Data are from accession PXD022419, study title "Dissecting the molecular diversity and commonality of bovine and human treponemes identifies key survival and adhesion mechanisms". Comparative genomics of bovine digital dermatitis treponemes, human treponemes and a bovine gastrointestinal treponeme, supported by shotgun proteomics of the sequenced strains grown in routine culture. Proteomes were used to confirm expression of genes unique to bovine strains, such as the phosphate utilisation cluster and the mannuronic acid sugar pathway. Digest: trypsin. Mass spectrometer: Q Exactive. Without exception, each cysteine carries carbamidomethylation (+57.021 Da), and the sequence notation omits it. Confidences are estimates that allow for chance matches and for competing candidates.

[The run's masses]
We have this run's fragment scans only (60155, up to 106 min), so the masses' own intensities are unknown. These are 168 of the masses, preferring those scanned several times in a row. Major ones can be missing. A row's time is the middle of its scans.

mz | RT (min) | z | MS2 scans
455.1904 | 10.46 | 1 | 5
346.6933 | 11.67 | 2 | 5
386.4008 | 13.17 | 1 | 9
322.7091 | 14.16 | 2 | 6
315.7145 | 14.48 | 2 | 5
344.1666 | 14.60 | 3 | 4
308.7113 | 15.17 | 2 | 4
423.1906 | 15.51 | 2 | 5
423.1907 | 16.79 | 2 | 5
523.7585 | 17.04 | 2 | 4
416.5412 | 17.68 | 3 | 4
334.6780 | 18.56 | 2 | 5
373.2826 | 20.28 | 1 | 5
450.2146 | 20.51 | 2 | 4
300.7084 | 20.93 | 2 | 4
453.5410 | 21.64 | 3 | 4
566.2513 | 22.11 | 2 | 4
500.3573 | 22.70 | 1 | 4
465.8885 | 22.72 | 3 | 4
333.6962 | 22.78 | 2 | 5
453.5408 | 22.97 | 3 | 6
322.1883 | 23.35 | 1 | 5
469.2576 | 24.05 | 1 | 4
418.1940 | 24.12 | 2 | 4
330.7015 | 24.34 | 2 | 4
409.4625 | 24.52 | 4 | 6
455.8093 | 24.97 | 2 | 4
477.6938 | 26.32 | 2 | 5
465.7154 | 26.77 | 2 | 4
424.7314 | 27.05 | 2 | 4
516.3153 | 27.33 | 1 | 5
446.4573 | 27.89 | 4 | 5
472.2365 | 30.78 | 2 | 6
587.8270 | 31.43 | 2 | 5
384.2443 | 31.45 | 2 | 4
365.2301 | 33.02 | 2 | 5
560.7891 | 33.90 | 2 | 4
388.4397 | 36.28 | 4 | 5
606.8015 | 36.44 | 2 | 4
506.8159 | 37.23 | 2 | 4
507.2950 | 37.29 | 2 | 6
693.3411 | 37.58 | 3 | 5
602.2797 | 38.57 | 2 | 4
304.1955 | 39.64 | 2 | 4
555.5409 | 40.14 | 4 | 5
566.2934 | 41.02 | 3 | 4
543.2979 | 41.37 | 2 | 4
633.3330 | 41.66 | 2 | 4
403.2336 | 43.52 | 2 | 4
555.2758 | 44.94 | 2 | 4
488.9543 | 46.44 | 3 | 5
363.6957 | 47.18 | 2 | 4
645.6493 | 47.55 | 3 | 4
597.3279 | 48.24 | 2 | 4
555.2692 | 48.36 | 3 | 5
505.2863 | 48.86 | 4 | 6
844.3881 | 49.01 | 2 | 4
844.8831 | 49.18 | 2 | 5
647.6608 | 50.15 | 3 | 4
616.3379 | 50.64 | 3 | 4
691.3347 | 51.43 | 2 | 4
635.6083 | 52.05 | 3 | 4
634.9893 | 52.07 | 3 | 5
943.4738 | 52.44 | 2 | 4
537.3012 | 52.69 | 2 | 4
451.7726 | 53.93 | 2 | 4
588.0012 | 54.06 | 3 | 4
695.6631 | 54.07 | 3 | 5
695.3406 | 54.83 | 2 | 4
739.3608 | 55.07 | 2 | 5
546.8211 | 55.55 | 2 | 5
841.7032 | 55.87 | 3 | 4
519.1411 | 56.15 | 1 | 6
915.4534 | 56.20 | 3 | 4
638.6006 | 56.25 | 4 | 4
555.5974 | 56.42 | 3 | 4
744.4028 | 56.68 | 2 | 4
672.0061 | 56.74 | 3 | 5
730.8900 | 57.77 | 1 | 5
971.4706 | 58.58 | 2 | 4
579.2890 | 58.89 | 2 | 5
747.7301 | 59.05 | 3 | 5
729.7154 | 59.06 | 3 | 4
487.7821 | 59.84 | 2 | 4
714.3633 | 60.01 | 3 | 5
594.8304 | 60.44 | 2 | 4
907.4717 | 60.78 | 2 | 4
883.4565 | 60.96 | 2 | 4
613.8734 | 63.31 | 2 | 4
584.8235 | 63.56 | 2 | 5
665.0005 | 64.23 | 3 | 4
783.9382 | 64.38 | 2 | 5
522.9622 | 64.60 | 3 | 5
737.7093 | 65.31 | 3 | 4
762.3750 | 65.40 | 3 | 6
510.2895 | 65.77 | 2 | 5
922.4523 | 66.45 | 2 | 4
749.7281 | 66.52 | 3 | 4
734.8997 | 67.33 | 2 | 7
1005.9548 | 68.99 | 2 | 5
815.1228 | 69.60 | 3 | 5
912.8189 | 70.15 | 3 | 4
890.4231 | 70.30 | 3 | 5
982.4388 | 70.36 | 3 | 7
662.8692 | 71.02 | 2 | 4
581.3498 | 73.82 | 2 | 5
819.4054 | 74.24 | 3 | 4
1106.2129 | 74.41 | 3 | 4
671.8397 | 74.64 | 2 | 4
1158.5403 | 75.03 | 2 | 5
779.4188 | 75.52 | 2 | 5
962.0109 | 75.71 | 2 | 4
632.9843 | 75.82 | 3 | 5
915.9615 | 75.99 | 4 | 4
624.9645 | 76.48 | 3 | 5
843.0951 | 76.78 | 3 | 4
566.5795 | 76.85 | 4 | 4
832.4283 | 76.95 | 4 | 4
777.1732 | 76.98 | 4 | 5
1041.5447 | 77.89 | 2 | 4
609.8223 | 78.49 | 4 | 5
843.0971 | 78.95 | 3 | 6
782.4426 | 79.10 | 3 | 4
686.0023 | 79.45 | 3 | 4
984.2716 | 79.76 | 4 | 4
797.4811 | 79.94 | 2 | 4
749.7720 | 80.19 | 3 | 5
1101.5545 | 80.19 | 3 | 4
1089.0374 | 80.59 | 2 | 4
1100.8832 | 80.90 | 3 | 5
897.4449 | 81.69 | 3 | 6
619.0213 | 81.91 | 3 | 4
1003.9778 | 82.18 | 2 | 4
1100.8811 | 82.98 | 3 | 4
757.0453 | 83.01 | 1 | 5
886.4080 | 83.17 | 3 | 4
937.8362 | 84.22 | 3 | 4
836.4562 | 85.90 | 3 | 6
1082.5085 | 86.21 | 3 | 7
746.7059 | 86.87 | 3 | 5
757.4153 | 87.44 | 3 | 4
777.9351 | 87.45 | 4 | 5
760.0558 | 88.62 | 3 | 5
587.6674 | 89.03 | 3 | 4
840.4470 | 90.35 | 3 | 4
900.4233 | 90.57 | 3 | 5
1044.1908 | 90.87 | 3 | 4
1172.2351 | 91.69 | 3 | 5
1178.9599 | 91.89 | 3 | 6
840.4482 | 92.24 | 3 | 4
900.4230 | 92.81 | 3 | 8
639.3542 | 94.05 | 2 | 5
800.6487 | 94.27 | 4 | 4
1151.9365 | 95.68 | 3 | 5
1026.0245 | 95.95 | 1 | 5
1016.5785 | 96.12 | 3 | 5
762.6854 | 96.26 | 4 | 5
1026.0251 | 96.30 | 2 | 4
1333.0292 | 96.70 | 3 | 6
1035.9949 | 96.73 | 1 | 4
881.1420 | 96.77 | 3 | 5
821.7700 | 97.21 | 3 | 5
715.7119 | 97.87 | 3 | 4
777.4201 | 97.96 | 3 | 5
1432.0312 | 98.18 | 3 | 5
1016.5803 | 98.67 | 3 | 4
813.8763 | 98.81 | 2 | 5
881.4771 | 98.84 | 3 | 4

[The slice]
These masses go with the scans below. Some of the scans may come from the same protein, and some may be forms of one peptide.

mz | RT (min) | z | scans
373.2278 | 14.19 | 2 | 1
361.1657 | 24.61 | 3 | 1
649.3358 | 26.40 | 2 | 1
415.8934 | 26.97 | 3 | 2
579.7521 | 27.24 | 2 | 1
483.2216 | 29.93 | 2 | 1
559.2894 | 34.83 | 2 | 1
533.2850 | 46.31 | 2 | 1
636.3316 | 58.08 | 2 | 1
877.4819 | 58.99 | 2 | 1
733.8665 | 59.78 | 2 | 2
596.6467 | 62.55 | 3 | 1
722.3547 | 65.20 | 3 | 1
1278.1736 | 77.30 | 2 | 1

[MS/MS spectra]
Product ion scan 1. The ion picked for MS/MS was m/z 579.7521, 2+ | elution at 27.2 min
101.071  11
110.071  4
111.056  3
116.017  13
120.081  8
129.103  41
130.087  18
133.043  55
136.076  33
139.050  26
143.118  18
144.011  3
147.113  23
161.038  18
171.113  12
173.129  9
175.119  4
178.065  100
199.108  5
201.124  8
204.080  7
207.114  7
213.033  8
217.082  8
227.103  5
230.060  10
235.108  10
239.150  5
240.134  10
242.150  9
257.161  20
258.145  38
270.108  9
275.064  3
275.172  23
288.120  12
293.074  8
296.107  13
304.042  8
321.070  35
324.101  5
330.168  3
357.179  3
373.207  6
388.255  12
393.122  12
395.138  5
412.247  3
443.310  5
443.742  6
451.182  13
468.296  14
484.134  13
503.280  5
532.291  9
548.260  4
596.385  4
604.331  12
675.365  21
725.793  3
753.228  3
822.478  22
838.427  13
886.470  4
Candidates, best first: {"CCYATDIQK": "near certain, 99%"}
Peak identities: 101.071 -> immonium Q, 129.103 -> y1-H2O, 130.087 -> y1-NH3, 133.043 -> a1, 136.076 -> immonium Y, 147.113 -> y1, 257.161 -> y2-H2O, 258.145 -> y2-NH3, 270.108 -> internal ATD-H2O, 275.172 -> y2, 288.120 -> internal ATD, 293.074 -> a2, 321.070 -> b2, 330.168 -> internal TDI, 357.179 -> internal DIQ, 388.255 -> y3, 395.138 -> internal CYA, 451.182 -> internal YATD, 484.134 -> b3, 503.280 -> y4, 604.331 -> y5, 675.365 -> y6, 753.228 -> b6-H2O, 838.427 -> y7

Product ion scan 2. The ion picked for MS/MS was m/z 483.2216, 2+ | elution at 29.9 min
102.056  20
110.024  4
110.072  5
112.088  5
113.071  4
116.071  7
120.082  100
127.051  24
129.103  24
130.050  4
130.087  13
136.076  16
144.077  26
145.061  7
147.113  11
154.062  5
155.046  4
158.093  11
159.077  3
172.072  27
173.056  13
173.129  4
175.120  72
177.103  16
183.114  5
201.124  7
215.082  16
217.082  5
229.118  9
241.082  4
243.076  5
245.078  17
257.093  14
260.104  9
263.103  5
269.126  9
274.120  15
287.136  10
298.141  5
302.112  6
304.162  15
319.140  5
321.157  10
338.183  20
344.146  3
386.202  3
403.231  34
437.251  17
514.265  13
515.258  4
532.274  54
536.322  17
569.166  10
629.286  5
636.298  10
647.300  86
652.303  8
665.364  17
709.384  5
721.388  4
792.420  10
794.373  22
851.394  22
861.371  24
Candidates, best first: {"NGFDEVER": "near certain, 99%"}
Peak identities: 102.056 -> immonium E, 112.088 -> immonium R-NH3, 120.082 -> immonium F, 144.077 -> a2, 154.062 -> b2-H2O, 155.046 -> b2-NH3, 158.093 -> y1-NH3, 172.072 -> b2, 175.120 -> y1, 201.124 -> internal EV-CO, 217.082 -> internal DE-CO, 229.118 -> internal EV, 245.078 -> internal DE, 263.103 -> internal FD, 287.136 -> y2-NH3, 302.112 -> b3-NH3, 304.162 -> y2, 319.140 -> b3, 344.146 -> internal DEV, 386.202 -> y3-NH3, 403.231 -> y3, 514.265 -> y4-H2O, 532.274 -> y4, 629.286 -> y5-H2O, 647.300 -> y5, 794.373 -> y6, 851.394 -> y7

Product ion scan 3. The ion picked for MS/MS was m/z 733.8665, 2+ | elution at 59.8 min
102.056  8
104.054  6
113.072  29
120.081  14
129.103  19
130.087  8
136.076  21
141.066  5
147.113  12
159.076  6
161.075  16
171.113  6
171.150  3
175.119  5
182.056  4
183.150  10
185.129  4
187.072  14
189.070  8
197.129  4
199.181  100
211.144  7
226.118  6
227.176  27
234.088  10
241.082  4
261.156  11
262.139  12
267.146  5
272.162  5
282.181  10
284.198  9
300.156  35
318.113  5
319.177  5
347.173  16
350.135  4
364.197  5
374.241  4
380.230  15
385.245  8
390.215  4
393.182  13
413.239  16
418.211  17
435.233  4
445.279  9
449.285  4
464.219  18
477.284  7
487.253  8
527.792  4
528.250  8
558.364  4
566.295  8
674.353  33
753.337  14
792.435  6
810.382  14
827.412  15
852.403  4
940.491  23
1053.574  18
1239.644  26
Candidates, best first: no reliable match
Seems to contain ions of: IIGELIHPIAM(+15.99)DK/2 at m/z 733.41, with 147.113 -> y1, 227.176 -> b2, 262.139 -> y2, 284.198 -> b3, 413.239 -> b4, 827.412 -> y7, 940.491 -> y8, 1053.574 -> y9, 1239.644 -> y11

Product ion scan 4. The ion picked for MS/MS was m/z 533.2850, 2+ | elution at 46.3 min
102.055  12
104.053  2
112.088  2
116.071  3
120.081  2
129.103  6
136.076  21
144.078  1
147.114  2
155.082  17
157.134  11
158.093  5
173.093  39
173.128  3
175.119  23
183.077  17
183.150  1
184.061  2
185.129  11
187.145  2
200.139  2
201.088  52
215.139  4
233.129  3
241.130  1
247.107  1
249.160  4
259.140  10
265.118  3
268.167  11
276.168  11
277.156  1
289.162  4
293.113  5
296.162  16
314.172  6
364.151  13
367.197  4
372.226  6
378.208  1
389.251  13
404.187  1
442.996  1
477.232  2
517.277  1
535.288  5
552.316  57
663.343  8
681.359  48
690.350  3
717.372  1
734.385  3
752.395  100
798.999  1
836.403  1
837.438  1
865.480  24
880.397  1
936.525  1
Candidates, best first: {"EAIAEYLTR": "near certain, 99%"}
Peak identities: 102.055 -> a1, 112.088 -> immonium R-NH3, 136.076 -> immonium Y, 157.134 -> internal AI-CO, 158.093 -> y1-NH3, 173.093 -> a2, 175.119 -> y1, 183.077 -> b2-H2O, 185.129 -> internal AI, 187.145 -> internal LT-CO, 201.088 -> b2, 215.139 -> internal LT, 249.160 -> internal YL-CO, 259.140 -> y2-NH3, 265.118 -> internal EY-CO, 276.168 -> y2, 277.156 -> internal YL, 293.113 -> internal EY, 296.162 -> b3-H2O, 314.172 -> b3, 364.151 -> internal AEY, 367.197 -> b4-H2O, 372.226 -> y3-NH3, 389.251 -> y3, 477.232 -> internal IAEY, 535.288 -> y4-NH3, 552.316 -> y4, 663.343 -> y5-H2O, 681.359 -> y5, 734.385 -> y6-H2O, 752.395 -> y6, 865.480 -> y7, 936.525 -> y8

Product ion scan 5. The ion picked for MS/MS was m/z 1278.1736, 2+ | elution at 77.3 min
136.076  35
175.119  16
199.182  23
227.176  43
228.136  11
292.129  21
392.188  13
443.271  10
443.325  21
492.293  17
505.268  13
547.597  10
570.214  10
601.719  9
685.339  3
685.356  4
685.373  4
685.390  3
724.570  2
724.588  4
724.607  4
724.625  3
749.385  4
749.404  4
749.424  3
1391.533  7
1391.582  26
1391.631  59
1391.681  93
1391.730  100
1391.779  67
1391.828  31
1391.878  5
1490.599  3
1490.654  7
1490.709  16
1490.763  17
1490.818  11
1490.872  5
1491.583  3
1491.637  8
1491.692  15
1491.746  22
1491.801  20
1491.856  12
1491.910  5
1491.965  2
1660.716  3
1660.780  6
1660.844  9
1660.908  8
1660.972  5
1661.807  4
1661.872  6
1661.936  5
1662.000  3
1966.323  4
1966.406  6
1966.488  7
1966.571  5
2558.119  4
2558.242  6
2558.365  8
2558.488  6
Candidates, best first: {"LIYDYQVAVVPGNVFGAGAEGFIR": "very likely, 90%"}
Peak identities: 136.076 -> immonium Y, 175.119 -> y1, 199.182 -> a2, 227.176 -> b2, 492.293 -> y4, 505.268 -> b4, 749.385 -> y7, 1391.730 -> y14, 1490.763 -> y15, 1660.844 -> b15-H2O, 1660.908 -> y17, 1661.872 -> b15-NH3

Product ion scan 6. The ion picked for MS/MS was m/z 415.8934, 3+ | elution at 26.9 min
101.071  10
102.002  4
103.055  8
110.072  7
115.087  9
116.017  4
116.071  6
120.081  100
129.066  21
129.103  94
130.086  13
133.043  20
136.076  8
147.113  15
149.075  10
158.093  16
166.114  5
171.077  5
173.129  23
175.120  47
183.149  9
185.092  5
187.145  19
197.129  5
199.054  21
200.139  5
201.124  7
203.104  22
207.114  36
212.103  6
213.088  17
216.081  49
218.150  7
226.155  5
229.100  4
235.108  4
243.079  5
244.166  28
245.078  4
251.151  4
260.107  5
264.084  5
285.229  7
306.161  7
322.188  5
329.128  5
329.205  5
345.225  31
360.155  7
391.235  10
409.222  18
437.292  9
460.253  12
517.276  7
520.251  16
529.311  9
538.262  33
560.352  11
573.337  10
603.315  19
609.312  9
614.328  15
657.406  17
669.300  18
Candidates, best first: {"MQSIEPSGIRK": "very likely, 90%"}
Peak identities: 101.071 -> immonium Q, 129.103 -> y1-H2O, 130.086 -> y1-NH3, 147.113 -> y1, 200.139 -> y3-NH3^2+, 243.079 -> b2-NH3, 260.107 -> b2, 329.128 -> b3-H2O, 329.205 -> y6^2+, 560.352 -> y5, 657.406 -> y6

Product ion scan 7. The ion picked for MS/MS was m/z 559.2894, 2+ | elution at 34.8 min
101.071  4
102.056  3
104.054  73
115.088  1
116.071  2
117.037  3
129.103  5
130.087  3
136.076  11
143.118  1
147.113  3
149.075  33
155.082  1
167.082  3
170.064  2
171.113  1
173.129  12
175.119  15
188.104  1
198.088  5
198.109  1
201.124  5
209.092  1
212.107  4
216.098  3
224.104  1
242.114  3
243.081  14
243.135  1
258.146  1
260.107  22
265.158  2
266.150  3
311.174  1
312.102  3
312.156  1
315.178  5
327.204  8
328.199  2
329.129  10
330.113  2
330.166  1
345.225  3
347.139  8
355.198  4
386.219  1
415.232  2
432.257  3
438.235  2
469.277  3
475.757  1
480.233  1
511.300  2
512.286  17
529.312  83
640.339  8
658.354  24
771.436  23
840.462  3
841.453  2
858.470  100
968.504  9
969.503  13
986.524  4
Against scan 6, this peptide measures about 128.09 Da lighter. Shared peaks include scan 6's b2. Moved by the same mass, divided by the ion's charge: that scan's y5 to 432.257 (y4 here), y6 to 529.312 (y5 here), y6^2+ to 265.158 (y5^2+ here).
Candidates, best first: {"MQSIEPSGIR": "near certain, 99%"}
Peak identities: 101.071 -> immonium Q, 102.056 -> immonium E, 104.054 -> immonium M, 143.118 -> internal GI-CO, 171.113 -> internal GI, 173.129 -> internal SI-CO, 175.119 -> y1, 188.104 -> internal QS-CO, 198.088 -> internal QS-H2O, 201.124 -> internal SI, 216.098 -> internal QS, 224.104 -> internal PSG-H2O, 242.114 -> internal PSG, 243.081 -> b2-NH3, 243.135 -> internal IE, 258.146 -> internal SGI, 260.107 -> b2, 265.158 -> y5^2+, 312.156 -> internal SIE-H2O, 328.199 -> y3-NH3, 329.129 -> b3-H2O, 330.113 -> b3-NH3, 330.166 -> internal SIE, 345.225 -> y3, 347.139 -> b3, 355.198 -> internal PSGI, 386.219 -> y7^2+, 415.232 -> y4-NH3, 432.257 -> y4, 511.300 -> y5-H2O, 512.286 -> y5-NH3, 529.312 -> y5, 640.339 -> y6-H2O, 658.354 -> y6, 771.436 -> y7, 840.462 -> y8-H2O, 858.470 -> y8, 969.503 -> y9-NH3, 986.524 -> y9

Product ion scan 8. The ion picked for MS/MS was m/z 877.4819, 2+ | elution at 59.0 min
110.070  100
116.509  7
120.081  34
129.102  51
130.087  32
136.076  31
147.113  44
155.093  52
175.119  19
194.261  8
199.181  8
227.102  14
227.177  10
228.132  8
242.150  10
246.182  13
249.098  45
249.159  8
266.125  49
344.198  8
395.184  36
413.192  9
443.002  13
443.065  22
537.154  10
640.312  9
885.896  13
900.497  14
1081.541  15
Candidates, best first: {"HQFINITPEVESLVK": "very likely, 90%"}
Peak identities: 110.070 -> immonium H, 120.081 -> immonium F, 129.102 -> y1-H2O, 130.087 -> y1-NH3, 147.113 -> y1, 227.102 -> internal PE, 228.132 -> internal IN, 246.182 -> y2, 249.098 -> b2-NH3, 266.125 -> b2, 395.184 -> b3-H2O, 413.192 -> b3, 640.312 -> b5, 900.497 -> y8

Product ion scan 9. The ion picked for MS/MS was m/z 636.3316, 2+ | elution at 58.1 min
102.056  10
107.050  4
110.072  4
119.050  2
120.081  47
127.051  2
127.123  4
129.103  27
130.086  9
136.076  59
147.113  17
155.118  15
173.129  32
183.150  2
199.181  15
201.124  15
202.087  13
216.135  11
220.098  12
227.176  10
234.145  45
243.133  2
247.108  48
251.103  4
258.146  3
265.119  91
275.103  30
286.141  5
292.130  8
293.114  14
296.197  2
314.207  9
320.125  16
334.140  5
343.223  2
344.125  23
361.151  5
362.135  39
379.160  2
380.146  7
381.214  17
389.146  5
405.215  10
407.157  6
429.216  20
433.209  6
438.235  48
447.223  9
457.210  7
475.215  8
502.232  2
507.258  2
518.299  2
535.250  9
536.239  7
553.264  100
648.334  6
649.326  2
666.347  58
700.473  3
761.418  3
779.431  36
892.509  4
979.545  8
Candidates, best first: {"EYSIILN(+0.98)GFSK": "near certain, 99%"}
Peak identities: 102.056 -> a1, 120.081 -> immonium F, 129.103 -> y1-H2O, 130.086 -> y1-NH3, 136.076 -> immonium Y, 147.113 -> y1, 173.129 -> internal SI-CO, 199.181 -> internal II-CO, 201.124 -> internal SI, 216.135 -> y2-H2O, 227.176 -> internal II, 234.145 -> y2, 251.103 -> internal YS, 265.119 -> a2, 275.103 -> b2-H2O, 286.141 -> internal LN(+0.98)G, 292.130 -> internal GFS, 293.114 -> b2, 296.197 -> internal SII-H2O, 314.207 -> internal SII, 320.125 -> internal N(+0.98)GF, 362.135 -> b3-H2O, 380.146 -> b3, 381.214 -> y3, 407.157 -> internal N(+0.98)GFS, 433.209 -> internal LN(+0.98)GF, 438.235 -> y4, 475.215 -> b4-H2O, 535.250 -> y5-H2O, 536.239 -> y5-NH3, 553.264 -> y5, 648.334 -> y6-H2O, 649.326 -> y6-NH3, 666.347 -> y6, 761.418 -> y7-H2O, 779.431 -> y7, 892.509 -> y8, 979.545 -> y9

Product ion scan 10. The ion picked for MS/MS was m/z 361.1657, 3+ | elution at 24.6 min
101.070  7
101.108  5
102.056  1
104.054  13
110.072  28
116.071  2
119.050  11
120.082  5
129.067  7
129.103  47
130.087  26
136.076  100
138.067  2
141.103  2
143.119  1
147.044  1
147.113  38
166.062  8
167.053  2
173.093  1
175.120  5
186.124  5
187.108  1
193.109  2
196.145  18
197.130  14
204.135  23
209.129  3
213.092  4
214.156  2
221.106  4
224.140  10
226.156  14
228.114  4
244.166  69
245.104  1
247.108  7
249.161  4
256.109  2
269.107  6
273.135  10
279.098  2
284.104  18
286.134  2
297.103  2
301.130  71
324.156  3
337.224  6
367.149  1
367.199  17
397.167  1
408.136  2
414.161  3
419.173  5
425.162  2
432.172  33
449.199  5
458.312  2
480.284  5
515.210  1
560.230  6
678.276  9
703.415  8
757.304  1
Candidates, best first: {"YHMQYDPK": "near certain, 99%"}
Peak identities: 101.070 -> immonium Q, 101.108 -> immonium K, 104.054 -> immonium M, 110.072 -> immonium H, 129.103 -> y1-H2O, 130.087 -> y1-NH3, 136.076 -> immonium Y, 147.113 -> y1, 226.156 -> y2-H2O, 244.166 -> y2, 269.107 -> internal HM, 273.135 -> a2, 279.098 -> internal YD, 301.130 -> b2, 397.167 -> internal HMQ, 414.161 -> b3-H2O, 432.172 -> b3, 560.230 -> b4

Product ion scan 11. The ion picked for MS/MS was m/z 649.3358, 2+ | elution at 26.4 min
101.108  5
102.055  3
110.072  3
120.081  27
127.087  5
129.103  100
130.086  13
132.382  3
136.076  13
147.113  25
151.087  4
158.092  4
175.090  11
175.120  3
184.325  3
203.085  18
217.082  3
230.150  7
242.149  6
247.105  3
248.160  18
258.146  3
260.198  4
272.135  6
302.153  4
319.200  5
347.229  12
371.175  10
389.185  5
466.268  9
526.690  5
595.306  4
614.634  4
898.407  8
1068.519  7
Candidates, best first: {"KTGLSSEEFATK": "near certain, 99%"}
Peak identities: 101.108 -> a1, 102.055 -> immonium E, 120.081 -> immonium F, 129.103 -> y1-H2O, 130.086 -> y1-NH3, 147.113 -> y1, 230.150 -> b2, 248.160 -> y2, 258.146 -> internal GLS, 319.200 -> y3, 466.268 -> y4, 595.306 -> y5, 898.407 -> y8, 1068.519 -> y10

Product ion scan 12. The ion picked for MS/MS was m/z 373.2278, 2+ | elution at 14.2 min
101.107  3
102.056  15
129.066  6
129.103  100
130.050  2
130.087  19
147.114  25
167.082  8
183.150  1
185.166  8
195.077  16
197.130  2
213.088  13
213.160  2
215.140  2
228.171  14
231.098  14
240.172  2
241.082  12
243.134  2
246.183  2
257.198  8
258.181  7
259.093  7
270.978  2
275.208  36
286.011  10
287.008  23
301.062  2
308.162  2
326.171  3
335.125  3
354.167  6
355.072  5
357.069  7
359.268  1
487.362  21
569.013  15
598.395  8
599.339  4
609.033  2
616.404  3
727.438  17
Candidates, best first: {"EIGSIVK": "likely, 80%", "other": "long shot, 20%"}
Peak identities: 101.107 -> immonium K, 102.056 -> a1, 129.103 -> y1-H2O, 130.087 -> y1-NH3, 147.114 -> y1, 215.140 -> a2, 228.171 -> y2-H2O, 243.134 -> b2, 246.183 -> y2, 359.268 -> y3, 598.395 -> y6-H2O, 599.339 -> b6, 616.404 -> y6

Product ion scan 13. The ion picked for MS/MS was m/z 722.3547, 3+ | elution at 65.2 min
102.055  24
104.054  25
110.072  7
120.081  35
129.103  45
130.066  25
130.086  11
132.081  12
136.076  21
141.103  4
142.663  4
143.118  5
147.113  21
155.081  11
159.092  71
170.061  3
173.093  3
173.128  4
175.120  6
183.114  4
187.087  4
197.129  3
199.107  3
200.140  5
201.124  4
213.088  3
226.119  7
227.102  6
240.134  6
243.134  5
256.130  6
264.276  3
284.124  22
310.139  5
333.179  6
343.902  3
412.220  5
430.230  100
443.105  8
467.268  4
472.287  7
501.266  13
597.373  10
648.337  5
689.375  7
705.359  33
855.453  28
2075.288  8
Candidates, best first: unassigned
Seems to contain ions of: KQINIEEMATDWGFAPGEK/3 at m/z 722.02, with 147.113 -> y1, 333.179 -> y3, 430.230 -> y4, 501.266 -> y5, 597.373 -> b5, 648.337 -> y6, 705.359 -> y7, 855.453 -> b7

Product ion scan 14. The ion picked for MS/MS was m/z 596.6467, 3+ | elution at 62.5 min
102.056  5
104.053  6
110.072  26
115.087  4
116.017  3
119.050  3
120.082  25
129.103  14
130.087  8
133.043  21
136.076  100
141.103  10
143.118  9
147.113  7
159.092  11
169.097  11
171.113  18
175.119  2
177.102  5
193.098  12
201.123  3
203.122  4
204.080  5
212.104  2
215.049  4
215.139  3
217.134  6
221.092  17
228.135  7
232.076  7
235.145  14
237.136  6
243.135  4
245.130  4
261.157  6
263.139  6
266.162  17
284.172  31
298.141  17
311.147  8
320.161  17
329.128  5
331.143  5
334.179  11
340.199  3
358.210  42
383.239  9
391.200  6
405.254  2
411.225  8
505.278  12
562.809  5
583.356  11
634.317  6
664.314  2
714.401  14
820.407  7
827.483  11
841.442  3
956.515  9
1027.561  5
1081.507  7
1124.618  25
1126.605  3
Candidates, best first: {"IGYVACPAELMSLVHK": "near certain, 99%"}
Peak identities: 102.056 -> immonium E, 104.053 -> immonium M, 110.072 -> immonium H, 129.103 -> y1-H2O, 130.087 -> y1-NH3, 133.043 -> immonium C(cam), 136.076 -> immonium Y, 141.103 -> internal PA-CO, 143.118 -> a2, 147.113 -> y1, 169.097 -> internal PA, 171.113 -> b2, 193.098 -> internal GY-CO, 201.123 -> internal SL, 204.080 -> internal AC-CO, 215.139 -> internal EL-CO, 221.092 -> internal GY, 232.076 -> internal AC, 235.145 -> internal YV-CO, 237.136 -> internal VH, 243.135 -> internal EL, 245.130 -> internal LM, 263.139 -> internal YV, 266.162 -> y2-H2O, 284.172 -> y2, 298.141 -> internal PAE, 320.161 -> internal GYV, 329.128 -> internal ACP, 331.143 -> internal VAC, 334.179 -> b3, 383.239 -> y3, 391.200 -> internal GYVA, 411.225 -> internal PAEL, 505.278 -> y9-H2O^2+, 562.809 -> y10^2+, 583.356 -> y5, 634.317 -> y11-NH3^2+, 664.314 -> b6, 714.401 -> y6, 827.483 -> y7, 956.515 -> y8, 1027.561 -> y9, 1124.618 -> y10

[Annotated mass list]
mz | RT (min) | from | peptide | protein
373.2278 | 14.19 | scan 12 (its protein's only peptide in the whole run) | EIGSIVK (uncertain) | Glycosyltransferase involved in cell wall biosynthesis (A0A7W8GA39), if the peptide is right (rests on one peptide)
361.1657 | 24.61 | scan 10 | YHMQYDPK | yugH
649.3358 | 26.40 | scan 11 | KTGLSSEEFATK | yugH
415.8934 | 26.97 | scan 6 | MQSIEPSGIRK | yugH
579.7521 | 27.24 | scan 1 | CCYATDIQK | yugH
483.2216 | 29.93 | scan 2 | NGFDEVER | yugH
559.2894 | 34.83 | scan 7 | MQSIEPSGIR | yugH
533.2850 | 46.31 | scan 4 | EAIAEYLTR | yugH
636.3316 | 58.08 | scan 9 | EYSIILN(+0.98)GFSK | yugH
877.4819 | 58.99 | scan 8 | HQFINITPEVESLVK | Secondary thiamine-phosphate synthase enzyme (A0A0B7GQJ0)
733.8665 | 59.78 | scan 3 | unknown | -
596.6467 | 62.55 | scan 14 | IGYVACPAELMSLVHK | yugH
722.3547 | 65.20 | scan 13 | unknown | -
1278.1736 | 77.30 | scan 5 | LIYDYQVAVVPGNVFGAGAEGFIR | yugH

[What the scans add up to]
- Scans 1, 2, 4, 5, 6, 7, 9, 10, 11 and 14: 10 peptides of Aminotransferase (yugH, A0A0B7GWX7, Treponema phagedenis). These scans cover residues 12-22, 75-91, 225-235, 244-259, 282-289 and 327-371 of its 391 residues.